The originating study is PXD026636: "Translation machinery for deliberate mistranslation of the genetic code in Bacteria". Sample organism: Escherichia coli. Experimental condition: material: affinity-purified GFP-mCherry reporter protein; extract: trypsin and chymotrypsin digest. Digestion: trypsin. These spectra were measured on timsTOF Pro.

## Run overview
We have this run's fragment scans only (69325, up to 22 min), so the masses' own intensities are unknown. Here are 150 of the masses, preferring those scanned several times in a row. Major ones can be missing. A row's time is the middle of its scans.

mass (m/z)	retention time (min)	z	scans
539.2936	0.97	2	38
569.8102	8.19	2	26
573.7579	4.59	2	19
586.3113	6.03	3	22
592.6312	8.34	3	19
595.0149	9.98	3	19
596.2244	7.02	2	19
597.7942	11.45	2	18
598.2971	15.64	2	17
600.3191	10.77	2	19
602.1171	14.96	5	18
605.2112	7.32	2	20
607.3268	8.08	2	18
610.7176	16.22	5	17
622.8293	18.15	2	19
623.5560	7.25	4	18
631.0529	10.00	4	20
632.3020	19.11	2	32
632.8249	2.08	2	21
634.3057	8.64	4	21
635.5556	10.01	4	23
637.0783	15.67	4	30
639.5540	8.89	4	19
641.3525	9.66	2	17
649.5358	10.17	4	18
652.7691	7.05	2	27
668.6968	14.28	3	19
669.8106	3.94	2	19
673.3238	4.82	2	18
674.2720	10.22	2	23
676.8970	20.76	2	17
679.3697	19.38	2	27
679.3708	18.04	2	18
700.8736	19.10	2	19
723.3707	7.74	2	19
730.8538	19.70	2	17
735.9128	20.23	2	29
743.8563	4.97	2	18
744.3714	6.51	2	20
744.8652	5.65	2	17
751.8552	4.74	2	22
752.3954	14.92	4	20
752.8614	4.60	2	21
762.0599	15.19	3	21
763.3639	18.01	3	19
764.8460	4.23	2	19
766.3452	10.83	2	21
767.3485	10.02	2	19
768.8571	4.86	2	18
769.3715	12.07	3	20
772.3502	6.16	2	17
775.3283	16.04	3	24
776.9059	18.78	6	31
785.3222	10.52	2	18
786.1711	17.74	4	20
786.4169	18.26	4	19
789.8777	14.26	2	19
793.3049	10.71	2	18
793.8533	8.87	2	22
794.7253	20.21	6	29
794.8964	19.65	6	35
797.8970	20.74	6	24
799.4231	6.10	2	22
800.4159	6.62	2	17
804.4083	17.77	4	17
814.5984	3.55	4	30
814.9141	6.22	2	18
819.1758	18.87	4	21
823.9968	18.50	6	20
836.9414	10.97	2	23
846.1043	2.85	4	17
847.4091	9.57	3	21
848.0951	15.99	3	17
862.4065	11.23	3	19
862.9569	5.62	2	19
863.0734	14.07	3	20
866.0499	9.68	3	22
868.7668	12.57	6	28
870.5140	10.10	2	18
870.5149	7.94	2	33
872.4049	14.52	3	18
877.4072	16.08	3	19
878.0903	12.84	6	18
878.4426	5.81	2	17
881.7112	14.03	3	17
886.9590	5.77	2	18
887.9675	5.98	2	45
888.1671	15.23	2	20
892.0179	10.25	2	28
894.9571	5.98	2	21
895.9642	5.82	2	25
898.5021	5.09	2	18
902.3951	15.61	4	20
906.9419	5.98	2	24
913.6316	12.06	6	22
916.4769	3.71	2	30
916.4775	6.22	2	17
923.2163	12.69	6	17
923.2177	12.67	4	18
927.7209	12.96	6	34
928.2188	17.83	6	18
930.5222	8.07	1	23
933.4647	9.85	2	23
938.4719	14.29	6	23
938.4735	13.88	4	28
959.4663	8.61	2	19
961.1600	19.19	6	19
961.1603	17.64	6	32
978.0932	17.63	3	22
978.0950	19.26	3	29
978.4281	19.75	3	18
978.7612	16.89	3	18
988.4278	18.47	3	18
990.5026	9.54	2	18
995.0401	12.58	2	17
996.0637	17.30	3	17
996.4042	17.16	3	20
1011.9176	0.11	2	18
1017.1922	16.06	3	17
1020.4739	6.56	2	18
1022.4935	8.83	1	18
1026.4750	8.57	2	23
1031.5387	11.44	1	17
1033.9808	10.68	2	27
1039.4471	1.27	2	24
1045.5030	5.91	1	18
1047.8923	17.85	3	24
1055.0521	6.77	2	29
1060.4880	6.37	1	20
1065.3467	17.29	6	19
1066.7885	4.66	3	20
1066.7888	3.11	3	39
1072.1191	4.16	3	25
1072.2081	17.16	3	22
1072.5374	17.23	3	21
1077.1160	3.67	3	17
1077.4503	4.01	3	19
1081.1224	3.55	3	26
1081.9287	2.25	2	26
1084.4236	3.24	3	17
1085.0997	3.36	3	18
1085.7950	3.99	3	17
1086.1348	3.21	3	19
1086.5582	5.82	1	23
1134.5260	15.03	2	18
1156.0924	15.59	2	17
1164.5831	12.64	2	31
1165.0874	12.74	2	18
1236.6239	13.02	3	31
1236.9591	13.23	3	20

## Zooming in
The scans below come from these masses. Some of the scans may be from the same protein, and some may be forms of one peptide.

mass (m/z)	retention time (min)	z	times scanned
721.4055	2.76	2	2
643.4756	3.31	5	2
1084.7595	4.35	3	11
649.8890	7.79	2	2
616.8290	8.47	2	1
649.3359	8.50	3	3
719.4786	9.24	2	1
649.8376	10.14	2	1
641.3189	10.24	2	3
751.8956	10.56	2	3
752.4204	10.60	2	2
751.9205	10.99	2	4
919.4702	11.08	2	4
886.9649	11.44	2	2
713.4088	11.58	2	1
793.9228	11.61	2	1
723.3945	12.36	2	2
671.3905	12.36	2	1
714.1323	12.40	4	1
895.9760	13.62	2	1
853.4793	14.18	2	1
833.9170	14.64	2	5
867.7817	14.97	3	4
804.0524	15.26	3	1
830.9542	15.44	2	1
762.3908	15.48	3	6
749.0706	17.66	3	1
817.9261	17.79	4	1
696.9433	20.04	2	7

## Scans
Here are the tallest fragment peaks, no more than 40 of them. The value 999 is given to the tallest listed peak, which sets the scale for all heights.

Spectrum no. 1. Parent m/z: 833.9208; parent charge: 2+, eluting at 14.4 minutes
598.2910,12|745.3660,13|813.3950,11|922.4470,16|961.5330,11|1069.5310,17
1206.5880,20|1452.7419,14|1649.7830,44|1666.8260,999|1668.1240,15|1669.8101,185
Marked peaks: 598.2910 -> b5, 745.3660 -> b6, 922.4470 -> y9, 1069.5310 -> y10, 1206.5880 -> y11, 1452.7419 -> y13, 1666.8260 -> parent
Candidate peptides:
* DVFVHFSAIQGN[Deamidated]GFK | probable, 85%
Protein: Cold shock-like protein CspC (cspC, P0A9Y8)

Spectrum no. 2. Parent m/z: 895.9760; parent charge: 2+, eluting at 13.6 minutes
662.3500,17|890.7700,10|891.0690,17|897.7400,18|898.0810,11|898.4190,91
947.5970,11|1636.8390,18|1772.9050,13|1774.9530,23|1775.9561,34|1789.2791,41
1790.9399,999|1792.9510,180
Marked peaks: 662.3500 -> b6, 1790.9399 -> parent
Candidate peptides:
* GTVKEFGLWDVVQQGK | possible, 60%
Protein: Autoinducer 2-binding protein LsrB (lsrB, Q8XAY9), if the peptide is right

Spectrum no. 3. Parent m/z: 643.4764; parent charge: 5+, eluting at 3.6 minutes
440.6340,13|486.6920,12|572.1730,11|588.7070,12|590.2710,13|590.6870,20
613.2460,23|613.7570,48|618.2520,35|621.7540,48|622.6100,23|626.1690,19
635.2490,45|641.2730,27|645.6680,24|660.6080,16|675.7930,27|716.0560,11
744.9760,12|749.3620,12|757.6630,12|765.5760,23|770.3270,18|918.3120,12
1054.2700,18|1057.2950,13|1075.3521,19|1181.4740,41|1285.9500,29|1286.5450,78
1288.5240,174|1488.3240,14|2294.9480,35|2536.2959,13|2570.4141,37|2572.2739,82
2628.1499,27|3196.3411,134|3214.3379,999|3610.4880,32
Marked peaks: nothing assigned
Candidate peptides: none found

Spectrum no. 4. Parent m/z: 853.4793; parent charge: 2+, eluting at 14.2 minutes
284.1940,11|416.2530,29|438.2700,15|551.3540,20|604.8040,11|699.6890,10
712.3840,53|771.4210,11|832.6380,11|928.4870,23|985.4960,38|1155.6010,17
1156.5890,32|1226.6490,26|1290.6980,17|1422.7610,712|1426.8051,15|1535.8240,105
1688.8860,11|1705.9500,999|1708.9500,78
Marked peaks: 284.1940 -> b3, 416.2530 -> y4, 438.2700 -> internal PVAGL, 551.3540 -> b6, 771.4210 -> b16-H2O++, 928.4870 -> y8, 985.4960 -> y9, 1155.6010 -> y11, 1226.6490 -> y12, 1290.6980 -> b13, 1422.7610 -> y14, 1535.8240 -> y15, 1705.9500 -> parent
Candidate peptides:
* AVIPVAGLGMHMLPATK | probable, 90%
Protein: UTP--glucose-1-phosphate uridylyltransferase (galF, P0AAB7)

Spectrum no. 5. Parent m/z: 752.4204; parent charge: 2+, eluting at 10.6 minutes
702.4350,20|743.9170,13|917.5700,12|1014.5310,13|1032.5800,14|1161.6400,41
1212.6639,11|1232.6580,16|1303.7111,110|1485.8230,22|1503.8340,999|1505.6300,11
Marked peaks: 702.4350 -> y6, 743.9170 -> parent-NH3++, 917.5700 -> y8, 1014.5310 -> b10, 1032.5800 -> y9, 1161.6400 -> y10, 1232.6580 -> y11, 1303.7111 -> y12
Candidate peptides:
* SLAAEDSKLVETLK | confident, 99%
Protein: 2',3'-cyclic-nucleotide 2'-phosphodiesterase/3'-nucleotidase (cpdB, P08331)

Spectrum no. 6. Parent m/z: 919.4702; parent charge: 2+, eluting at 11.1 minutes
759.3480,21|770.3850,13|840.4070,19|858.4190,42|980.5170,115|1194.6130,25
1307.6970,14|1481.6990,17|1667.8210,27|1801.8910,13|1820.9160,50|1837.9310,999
Marked peaks: 759.3480 -> b8, 840.4070 -> b9-H2O, 858.4190 -> b9, 980.5170 -> y9, 1194.6130 -> y11, 1307.6970 -> y12, 1667.8210 -> y16, 1837.9310 -> parent
Candidate peptides:
* GIEGSSLDVPENIVHSGK | probable, 90%
Protein: Nucleotide-binding protein YajQ (yajQ, P0A8E9)

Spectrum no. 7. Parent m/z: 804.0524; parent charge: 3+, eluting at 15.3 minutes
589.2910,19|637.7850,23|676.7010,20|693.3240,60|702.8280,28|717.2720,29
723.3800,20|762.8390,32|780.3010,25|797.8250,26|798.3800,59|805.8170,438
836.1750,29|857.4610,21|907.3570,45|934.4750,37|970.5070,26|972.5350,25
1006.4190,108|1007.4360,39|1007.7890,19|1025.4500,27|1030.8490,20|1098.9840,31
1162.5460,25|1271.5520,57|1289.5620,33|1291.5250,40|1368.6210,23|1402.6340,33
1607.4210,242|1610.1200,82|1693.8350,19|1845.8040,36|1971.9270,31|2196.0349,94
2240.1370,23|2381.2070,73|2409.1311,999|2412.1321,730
Marked peaks: 1368.6210 -> y10, 1845.8040 -> b15, 2409.1311 -> parent
Candidate peptides:
* QHGWAQFVSM[Oxidation]QDHYNLIYR with an M+1 precursor | possible, 40%
Protein: 1-deoxyxylulose-5-phosphate synthase YajO (yajO, P77735), if the peptide is right

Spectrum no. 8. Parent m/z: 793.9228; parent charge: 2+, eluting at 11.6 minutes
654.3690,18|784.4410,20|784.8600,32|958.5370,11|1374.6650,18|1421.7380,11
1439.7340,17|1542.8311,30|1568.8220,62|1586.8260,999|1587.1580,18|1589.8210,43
Marked peaks: 958.5370 -> b8, 1374.6650 -> y11, 1421.7380 -> b12, 1586.8260 -> parent
Candidate peptides:
* VIFNKENIGKYDF | probable, 90%
Protein: Autoinducer 2-binding protein LsrB (lsrB, Q8XAY9)

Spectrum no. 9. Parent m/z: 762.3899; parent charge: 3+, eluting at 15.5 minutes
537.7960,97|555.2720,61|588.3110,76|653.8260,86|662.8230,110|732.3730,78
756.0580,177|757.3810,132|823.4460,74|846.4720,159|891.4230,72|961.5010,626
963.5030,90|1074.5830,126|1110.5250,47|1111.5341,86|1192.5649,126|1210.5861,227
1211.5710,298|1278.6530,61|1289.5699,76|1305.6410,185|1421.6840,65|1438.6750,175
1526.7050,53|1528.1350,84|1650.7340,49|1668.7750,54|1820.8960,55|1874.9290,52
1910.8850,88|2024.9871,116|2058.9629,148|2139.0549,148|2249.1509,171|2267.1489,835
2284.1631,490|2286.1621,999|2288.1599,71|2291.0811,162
Marked peaks: 537.7960 -> y10++, 757.3810 -> y14-NH3++, 961.5010 -> y9, 1074.5830 -> y10
Candidate peptides:
* GVQDIQNDVNQLADSLESVLK | possible, 60%
Protein: Uncharacterized protein YgaM (ygaM, P0ADQ9), if the peptide is right

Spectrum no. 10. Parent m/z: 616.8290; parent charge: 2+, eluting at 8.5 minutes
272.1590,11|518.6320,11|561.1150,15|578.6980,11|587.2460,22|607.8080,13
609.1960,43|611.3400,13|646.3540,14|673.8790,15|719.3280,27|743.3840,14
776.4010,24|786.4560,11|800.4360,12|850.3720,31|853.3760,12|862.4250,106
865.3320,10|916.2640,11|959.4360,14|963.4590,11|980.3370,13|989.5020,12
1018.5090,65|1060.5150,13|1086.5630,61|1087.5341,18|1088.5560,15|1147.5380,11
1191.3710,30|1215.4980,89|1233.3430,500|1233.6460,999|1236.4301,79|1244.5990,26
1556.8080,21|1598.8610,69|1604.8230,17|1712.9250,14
Marked peaks: 272.1590 -> b3, 646.3540 -> y6, 862.4250 -> y8, 1018.5090 -> y10
Candidate peptides:
* LTGVSEELGATR | probable, 90%
Protein: 1-deoxyxylulose-5-phosphate synthase YajO (yajO, P77735)
Another precursor seems to contribute: HILLKPSPIMTDEQAR [z=3] - 719.3280 -> y6, 850.3720 -> y7, 963.4590 -> y8, 1060.5150 -> y9, 1147.5380 -> y10, 1244.5990 -> y11, 1598.8610 -> y14

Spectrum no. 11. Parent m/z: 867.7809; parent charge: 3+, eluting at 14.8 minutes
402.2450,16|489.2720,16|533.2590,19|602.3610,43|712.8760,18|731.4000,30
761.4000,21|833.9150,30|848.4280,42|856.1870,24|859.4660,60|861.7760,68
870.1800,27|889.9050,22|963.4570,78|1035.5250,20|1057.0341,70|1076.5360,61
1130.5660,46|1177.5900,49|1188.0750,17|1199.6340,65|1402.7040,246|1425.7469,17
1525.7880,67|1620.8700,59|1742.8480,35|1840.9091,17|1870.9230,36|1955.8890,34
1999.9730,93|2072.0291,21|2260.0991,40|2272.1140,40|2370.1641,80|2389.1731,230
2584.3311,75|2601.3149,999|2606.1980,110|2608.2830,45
Marked peaks: 402.2450 -> y4, 489.2720 -> b4, 602.3610 -> b5, 712.8760 -> b12++, 731.4000 -> b6, 761.4000 -> y7, 848.4280 -> y8, 861.7760 -> parent-H2O+++, 963.4570 -> y9, 1057.0341 -> y19++, 1076.5360 -> y10, 1130.5660 -> y20++, 1177.5900 -> y11, 1199.6340 -> b10, 1402.7040 -> y13, 1525.7880 -> b13, 1620.8700 -> b14-H2O, 1742.8480 -> y16, 1840.9091 -> b16, 1870.9230 -> y17, 1999.9730 -> y18, 2260.0991 -> y20, 2370.1641 -> b21, 2389.1731 -> y21, 2601.3149 -> parent
Candidate peptides:
* IVEFIEKPDQPQTLDSDIMAVGR | confident, 99%
Protein: UTP--glucose-1-phosphate uridylyltransferase (galF, P0AAB7)

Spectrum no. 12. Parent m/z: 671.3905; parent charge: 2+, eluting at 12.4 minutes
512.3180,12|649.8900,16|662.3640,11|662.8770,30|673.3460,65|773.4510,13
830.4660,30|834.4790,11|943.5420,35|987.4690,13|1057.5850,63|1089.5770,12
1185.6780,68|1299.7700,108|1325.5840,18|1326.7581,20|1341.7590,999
Marked peaks: 512.3180 -> b4, 662.8770 -> parent-NH3++, 830.4660 -> y8, 943.5420 -> y9, 1057.5850 -> y10, 1185.6780 -> y11
Candidate peptides:
* [Carbamyl]-LKNLGVEEVVAK | possible, 40%
Protein: Putative monooxygenase YdhR (ydhR, P0ACX3), if the peptide is right

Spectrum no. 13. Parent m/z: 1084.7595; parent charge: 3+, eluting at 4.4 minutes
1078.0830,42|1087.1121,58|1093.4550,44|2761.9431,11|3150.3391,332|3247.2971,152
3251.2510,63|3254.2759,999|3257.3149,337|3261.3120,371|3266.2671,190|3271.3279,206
Marked peaks: nothing assigned
Candidate peptides: none found

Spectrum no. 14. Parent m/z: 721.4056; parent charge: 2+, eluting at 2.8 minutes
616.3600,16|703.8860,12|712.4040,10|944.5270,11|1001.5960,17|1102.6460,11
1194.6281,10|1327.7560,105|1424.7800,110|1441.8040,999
Marked peaks: 712.4040 -> parent-H2O++, 1001.5960 -> y10, 1102.6460 -> y11, 1327.7560 -> y13, 1441.8040 -> parent
Candidate peptides:
* NPQTGKEITIAAAK | possible, 60%
Protein: DNA-binding protein HU-beta (hupB, P0ACF6), if the peptide is right

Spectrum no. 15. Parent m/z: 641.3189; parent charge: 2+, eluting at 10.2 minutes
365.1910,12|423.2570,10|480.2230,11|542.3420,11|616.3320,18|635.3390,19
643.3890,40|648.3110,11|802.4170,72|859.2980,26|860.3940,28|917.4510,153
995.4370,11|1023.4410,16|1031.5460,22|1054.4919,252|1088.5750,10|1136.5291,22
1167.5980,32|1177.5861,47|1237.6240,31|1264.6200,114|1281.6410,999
Marked peaks: 365.1910 -> b3, 480.2230 -> b4, 616.3320 -> y5, 802.4170 -> y6, 917.4510 -> y7, 1054.4919 -> y8, 1167.5980 -> y9
Candidate peptides:
* NIHDWNDLVR | confident, 99%
Protein: Thiosulfate-binding protein (cysP, P16700)

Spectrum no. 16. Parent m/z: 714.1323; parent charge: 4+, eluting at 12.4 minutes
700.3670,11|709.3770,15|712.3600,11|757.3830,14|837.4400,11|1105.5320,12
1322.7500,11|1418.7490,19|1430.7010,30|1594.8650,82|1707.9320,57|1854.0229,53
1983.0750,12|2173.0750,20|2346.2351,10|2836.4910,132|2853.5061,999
Marked peaks: 700.3670 -> b8, 757.3830 -> b9, 837.4400 -> y23+++, 1594.8650 -> y14, 1983.0750 -> y17, 2853.5061 -> parent
Candidate peptides:
* GASKGEGLGNQFLTNIRETEAIGHVVR | possible, 60%
Protein: Ribosome-binding ATPase YchF (ychF, P0ABU3), if the peptide is right

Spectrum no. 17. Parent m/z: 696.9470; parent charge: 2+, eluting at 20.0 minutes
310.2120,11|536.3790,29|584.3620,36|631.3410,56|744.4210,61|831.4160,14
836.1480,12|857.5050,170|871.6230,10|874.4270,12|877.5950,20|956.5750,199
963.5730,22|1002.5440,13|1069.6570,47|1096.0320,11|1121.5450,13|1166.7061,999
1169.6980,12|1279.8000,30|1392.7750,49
Marked peaks: 310.2120 -> internal PLV, 536.3790 -> b5, 631.3410 -> y6, 744.4210 -> y7, 857.5050 -> y8, 956.5750 -> y9, 1069.6570 -> y10, 1166.7061 -> y11, 1279.8000 -> y12
Candidate peptides:
* LIPLVILNALEGK | confident, 99%
Protein: dTDP-glucose 4,6-dehydratase 1 (rfbB, P37759)

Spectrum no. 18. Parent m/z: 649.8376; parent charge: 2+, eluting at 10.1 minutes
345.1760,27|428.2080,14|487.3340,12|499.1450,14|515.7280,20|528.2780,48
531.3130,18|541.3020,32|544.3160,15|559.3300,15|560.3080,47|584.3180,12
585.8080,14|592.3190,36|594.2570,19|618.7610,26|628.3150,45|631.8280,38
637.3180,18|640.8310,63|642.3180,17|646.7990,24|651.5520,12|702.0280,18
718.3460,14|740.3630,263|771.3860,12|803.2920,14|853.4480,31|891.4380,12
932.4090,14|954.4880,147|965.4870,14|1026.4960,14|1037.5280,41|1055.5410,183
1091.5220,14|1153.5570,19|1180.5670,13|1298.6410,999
Marked peaks: 345.1760 -> b3, 428.2080 -> b4-H2O, 528.2780 -> y4, 541.3020 -> b5-H2O, 592.3190 -> y10++, 594.2570 -> internal PDYFA, 640.8310 -> parent-H2O++, 740.3630 -> y6, 771.3860 -> b7, 853.4480 -> y7, 954.4880 -> y8, 1037.5280 -> y9-H2O, 1055.5410 -> y9
Candidate peptides:
* DKTTIPDYFAK | confident, 99%
Protein: Alpha-D-glucose 1-phosphate phosphatase YihX (yihX, P0A8Y3)

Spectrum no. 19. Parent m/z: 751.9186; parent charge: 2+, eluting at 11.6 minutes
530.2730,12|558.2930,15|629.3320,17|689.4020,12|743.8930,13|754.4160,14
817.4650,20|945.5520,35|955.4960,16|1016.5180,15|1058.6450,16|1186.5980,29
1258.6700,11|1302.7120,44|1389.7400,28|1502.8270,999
Marked peaks: 629.3320 -> b12++, 689.4020 -> y7, 817.4650 -> y8, 945.5520 -> y9, 1016.5180 -> b9, 1058.6450 -> y10, 1186.5980 -> b11, 1302.7120 -> y12, 1389.7400 -> y13, 1502.8270 -> parent
Candidate peptides:
* LSDELKQAMAVAVK | confident, 99%
Protein: Histidinol dehydrogenase (hisD, Q8X8T3)

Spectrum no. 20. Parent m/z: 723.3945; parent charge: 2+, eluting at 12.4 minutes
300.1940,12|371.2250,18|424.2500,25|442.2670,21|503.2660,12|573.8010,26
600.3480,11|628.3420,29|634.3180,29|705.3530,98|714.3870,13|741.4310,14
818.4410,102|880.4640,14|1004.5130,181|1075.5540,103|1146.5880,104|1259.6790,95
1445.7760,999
Marked peaks: 300.1940 -> b3, 371.2250 -> b4, 442.2670 -> b5, 573.8010 -> y10++, 600.3480 -> a6, 628.3420 -> b6, 634.3180 -> y5, 705.3530 -> y6, 714.3870 -> parent-H2O++, 741.4310 -> b7, 818.4410 -> y7, 1004.5130 -> y8, 1075.5540 -> y9, 1146.5880 -> y10, 1259.6790 -> y11, 1445.7760 -> parent
Candidate peptides:
* SVLAAWIADESKR | confident, 99%
Protein: 2',3'-cyclic-nucleotide 2'-phosphodiesterase/3'-nucleotidase (cpdB, P08331)

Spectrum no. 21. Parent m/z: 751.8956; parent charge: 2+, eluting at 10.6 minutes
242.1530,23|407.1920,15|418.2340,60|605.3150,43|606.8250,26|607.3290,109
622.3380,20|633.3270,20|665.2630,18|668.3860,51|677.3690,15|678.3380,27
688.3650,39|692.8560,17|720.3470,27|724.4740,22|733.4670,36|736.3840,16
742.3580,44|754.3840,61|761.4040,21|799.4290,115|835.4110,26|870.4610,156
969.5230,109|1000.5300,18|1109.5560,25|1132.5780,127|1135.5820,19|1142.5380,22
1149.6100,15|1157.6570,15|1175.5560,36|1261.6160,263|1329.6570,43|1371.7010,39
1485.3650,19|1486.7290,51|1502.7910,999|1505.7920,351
Marked peaks: 242.1530 -> b2, 418.2340 -> y4, 633.3270 -> b5, 668.3860 -> y6, 799.4290 -> y7, 835.4110 -> b7, 870.4610 -> y8, 969.5230 -> y9, 1132.5780 -> y10, 1261.6160 -> y11, 1371.7010 -> y12-H2O
Candidate peptides:
* LQEYVAMLHTAAR | confident, 99%
Protein: HTH-type transcriptional regulator KdgR (kdgR, P76268)

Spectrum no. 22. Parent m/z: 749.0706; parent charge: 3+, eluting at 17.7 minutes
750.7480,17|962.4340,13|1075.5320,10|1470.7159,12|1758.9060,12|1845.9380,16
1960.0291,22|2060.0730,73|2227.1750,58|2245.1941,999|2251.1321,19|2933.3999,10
Marked peaks: 962.4340 -> y8, 1075.5320 -> y9, 1758.9060 -> y15, 1845.9380 -> y16, 2060.0730 -> y18, 2245.1941 -> parent
Candidate peptides:
* GKTLSETIVQLIEDAENKEK | probable, 90%
Protein: Macrodomain Ter protein (matP, P0A8N1)

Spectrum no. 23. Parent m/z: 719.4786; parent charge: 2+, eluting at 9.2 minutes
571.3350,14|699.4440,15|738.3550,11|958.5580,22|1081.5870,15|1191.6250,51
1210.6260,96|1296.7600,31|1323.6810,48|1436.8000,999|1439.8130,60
Marked peaks: nothing assigned
Candidate peptides:
* KLTAVKPIIIDVK | possible, 60%
Protein: Protein/nucleic acid deglycase 2 (yhbO, P45470), if the peptide is right

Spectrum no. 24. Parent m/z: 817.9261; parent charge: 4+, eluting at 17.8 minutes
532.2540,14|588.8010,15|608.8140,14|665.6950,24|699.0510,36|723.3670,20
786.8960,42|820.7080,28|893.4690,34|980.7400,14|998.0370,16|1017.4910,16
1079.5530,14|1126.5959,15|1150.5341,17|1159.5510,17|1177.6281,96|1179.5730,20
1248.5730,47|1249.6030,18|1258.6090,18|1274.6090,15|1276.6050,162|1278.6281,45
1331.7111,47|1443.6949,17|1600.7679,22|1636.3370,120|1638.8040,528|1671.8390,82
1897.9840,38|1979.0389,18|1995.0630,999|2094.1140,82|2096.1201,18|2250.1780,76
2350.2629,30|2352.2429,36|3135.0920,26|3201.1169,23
Marked peaks: nothing assigned
Candidate peptides: unidentified

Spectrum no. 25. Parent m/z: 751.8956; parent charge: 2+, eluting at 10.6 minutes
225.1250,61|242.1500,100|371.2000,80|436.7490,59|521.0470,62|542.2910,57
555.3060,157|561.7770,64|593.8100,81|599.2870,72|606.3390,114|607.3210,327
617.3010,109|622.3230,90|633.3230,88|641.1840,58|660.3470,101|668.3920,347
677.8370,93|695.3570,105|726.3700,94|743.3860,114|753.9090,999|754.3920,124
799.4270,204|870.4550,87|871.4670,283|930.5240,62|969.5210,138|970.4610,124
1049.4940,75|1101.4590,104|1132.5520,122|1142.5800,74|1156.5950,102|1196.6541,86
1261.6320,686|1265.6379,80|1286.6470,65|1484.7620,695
The same precursor as scan 21 and at about the same time. Shared peaks include that scan's b2, b5, y6, y7, y8, y9 and y11.
Marked peaks: 225.1250 -> b2-NH3, 242.1500 -> b2, 555.3060 -> y5, 593.8100 -> b10++, 622.3230 -> y11-H2O++, 633.3230 -> b5, 668.3920 -> y6, 695.3570 -> y12++, 743.3860 -> parent-NH3++, 799.4270 -> y7, 870.4550 -> y8, 969.5210 -> y9, 1261.6320 -> y11
Candidate peptides:
* LQEYVAMLHTAAR | confident, 99%
Protein: HTH-type transcriptional regulator KdgR (kdgR, P76268)

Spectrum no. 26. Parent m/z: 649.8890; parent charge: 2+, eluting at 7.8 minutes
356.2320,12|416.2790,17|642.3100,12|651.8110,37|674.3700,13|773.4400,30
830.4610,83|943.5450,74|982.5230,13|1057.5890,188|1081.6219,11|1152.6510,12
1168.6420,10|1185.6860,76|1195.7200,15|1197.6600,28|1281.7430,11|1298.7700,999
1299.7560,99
Marked peaks: 356.2320 -> b3, 674.3700 -> y6, 773.4400 -> y7, 830.4610 -> y8, 943.5450 -> y9, 1057.5890 -> y10, 1081.6219 -> b10, 1152.6510 -> b11, 1168.6420 -> y11-NH3, 1185.6860 -> y11, 1298.7700 -> parent
Candidate peptides:
* LKNLGVEEVVAK | confident, 99%
Protein: Putative monooxygenase YdhR (ydhR, P0ACX3)

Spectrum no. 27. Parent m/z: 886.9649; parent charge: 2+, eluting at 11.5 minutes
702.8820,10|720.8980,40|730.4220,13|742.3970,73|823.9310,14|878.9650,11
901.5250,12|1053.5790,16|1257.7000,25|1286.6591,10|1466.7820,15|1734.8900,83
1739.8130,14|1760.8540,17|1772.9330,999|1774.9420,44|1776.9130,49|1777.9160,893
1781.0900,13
Marked peaks: 1286.6591 -> b12, 1772.9330 -> parent
Candidate peptides:
* THFTSGGELDKLLAAGR | possible, 60%
Protein: Thiosulfate-binding protein (cysP, P16700), if the peptide is right

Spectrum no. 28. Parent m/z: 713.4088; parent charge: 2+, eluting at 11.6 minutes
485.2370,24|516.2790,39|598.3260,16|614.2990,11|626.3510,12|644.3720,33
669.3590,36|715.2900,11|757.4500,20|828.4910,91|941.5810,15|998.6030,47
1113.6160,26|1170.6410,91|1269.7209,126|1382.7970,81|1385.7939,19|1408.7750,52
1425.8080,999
Marked peaks: 485.2370 -> b5, 516.2790 -> y5, 598.3260 -> b6, 644.3720 -> y6, 669.3590 -> b7, 757.4500 -> y7, 828.4910 -> y8, 941.5810 -> y9, 998.6030 -> y10, 1113.6160 -> y11, 1170.6410 -> y12, 1269.7209 -> y13, 1425.8080 -> parent
Candidate peptides:
* [Carbamyl]-IVGDGIAIKPTGNK | probable, 90%
Protein: PTS system glucose-specific EIIA component (crr, P69783)

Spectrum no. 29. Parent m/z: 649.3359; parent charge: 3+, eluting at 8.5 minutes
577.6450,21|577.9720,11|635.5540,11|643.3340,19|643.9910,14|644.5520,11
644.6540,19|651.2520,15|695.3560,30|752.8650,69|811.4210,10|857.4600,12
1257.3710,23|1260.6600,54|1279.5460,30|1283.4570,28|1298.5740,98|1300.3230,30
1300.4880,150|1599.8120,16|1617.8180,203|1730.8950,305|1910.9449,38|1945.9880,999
Marked peaks: 643.3340 -> parent-H2O+++, 695.3560 -> y12++, 752.8650 -> y13++, 1260.6600 -> y11, 1599.8120 -> y14-H2O, 1617.8180 -> y14, 1730.8950 -> y15, 1945.9880 -> parent
Candidate peptides:
* SQILDEAKAEAEQERTK | probable, 90%
Protein: ATP synthase subunit b (atpF, P0ABA2)

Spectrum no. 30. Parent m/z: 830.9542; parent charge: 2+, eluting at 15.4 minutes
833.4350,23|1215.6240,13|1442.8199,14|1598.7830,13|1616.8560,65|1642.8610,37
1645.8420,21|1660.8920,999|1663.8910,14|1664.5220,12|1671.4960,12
Marked peaks: 1215.6240 -> b11, 1442.8199 -> y13, 1660.8920 -> parent
Candidate peptides:
* MSSLKQDLQALLGKE | possible, 60%
Protein: Macrodomain Ter protein (matP, P0A8N1), if the peptide is right

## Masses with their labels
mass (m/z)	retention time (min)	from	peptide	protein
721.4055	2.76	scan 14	NPQTGKEITIAAAK (uncertain)	hupB, if the peptide is right
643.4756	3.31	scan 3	unknown	-
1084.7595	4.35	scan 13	unknown	-
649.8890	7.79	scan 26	LKNLGVEEVVAK	ydhR
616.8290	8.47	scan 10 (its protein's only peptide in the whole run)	LTGVSEELGATR	yajO (rests on one peptide)
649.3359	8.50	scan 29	SQILDEAKAEAEQERTK	atpF
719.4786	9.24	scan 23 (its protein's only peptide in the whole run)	KLTAVKPIIIDVK (uncertain)	yhbO, if the peptide is right (rests on one peptide)
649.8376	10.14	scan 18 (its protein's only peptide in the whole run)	DKTTIPDYFAK	yihX (rests on one peptide)
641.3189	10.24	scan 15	NIHDWNDLVR	cysP
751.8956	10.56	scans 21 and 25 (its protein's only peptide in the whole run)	LQEYVAMLHTAAR	kdgR (rests on one peptide)
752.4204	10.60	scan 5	SLAAEDSKLVETLK	cpdB
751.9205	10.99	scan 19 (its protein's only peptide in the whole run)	LSDELKQAMAVAVK	hisD (rests on one peptide)
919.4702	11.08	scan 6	GIEGSSLDVPENIVHSGK	yajQ
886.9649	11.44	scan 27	THFTSGGELDKLLAAGR (uncertain)	cysP, if the peptide is right
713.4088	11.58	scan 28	[Carbamyl]-IVGDGIAIKPTGNK	crr
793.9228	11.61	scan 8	VIFNKENIGKYDF	lsrB
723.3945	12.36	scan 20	SVLAAWIADESKR	cpdB
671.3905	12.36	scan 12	[Carbamyl]-LKNLGVEEVVAK (only a guess)	ydhR, if the peptide is right
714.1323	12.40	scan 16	GASKGEGLGNQFLTNIRETEAIGHVVR (uncertain)	ychF, if the peptide is right
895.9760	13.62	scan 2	GTVKEFGLWDVVQQGK (uncertain)	lsrB, if the peptide is right
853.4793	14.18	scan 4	AVIPVAGLGMHMLPATK	galF
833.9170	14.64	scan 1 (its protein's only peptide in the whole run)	DVFVHFSAIQGN[Deamidated]GFK	cspC (rests on one peptide)
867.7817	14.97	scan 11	IVEFIEKPDQPQTLDSDIMAVGR	galF
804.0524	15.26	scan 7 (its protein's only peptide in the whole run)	QHGWAQFVSM[Oxidation]QDHYNLIYR with an M+1 precursor (only a guess)	yajO, if the peptide is right (rests on one peptide)
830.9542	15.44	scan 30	MSSLKQDLQALLGKE (uncertain)	matP, if the peptide is right
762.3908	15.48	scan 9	GVQDIQNDVNQLADSLESVLK (uncertain)	ygaM, if the peptide is right
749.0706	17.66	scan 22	GKTLSETIVQLIEDAENKEK	matP
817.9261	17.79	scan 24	unknown	-
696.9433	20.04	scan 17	LIPLVILNALEGK	rfbB

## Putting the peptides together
- Scans 4 and 11: 2 peptides of UTP--glucose-1-phosphate uridylyltransferase (galF, P0AAB7). These scans cover residues 6-22 and 192-214 of its 297 residues.
- Scans 5 and 20: 2 peptides of 2',3'-cyclic-nucleotide 2'-phosphodiesterase/3'-nucleotidase (cpdB, P08331). These scans cover residues 329-342 and 569-581 of its 647 residues.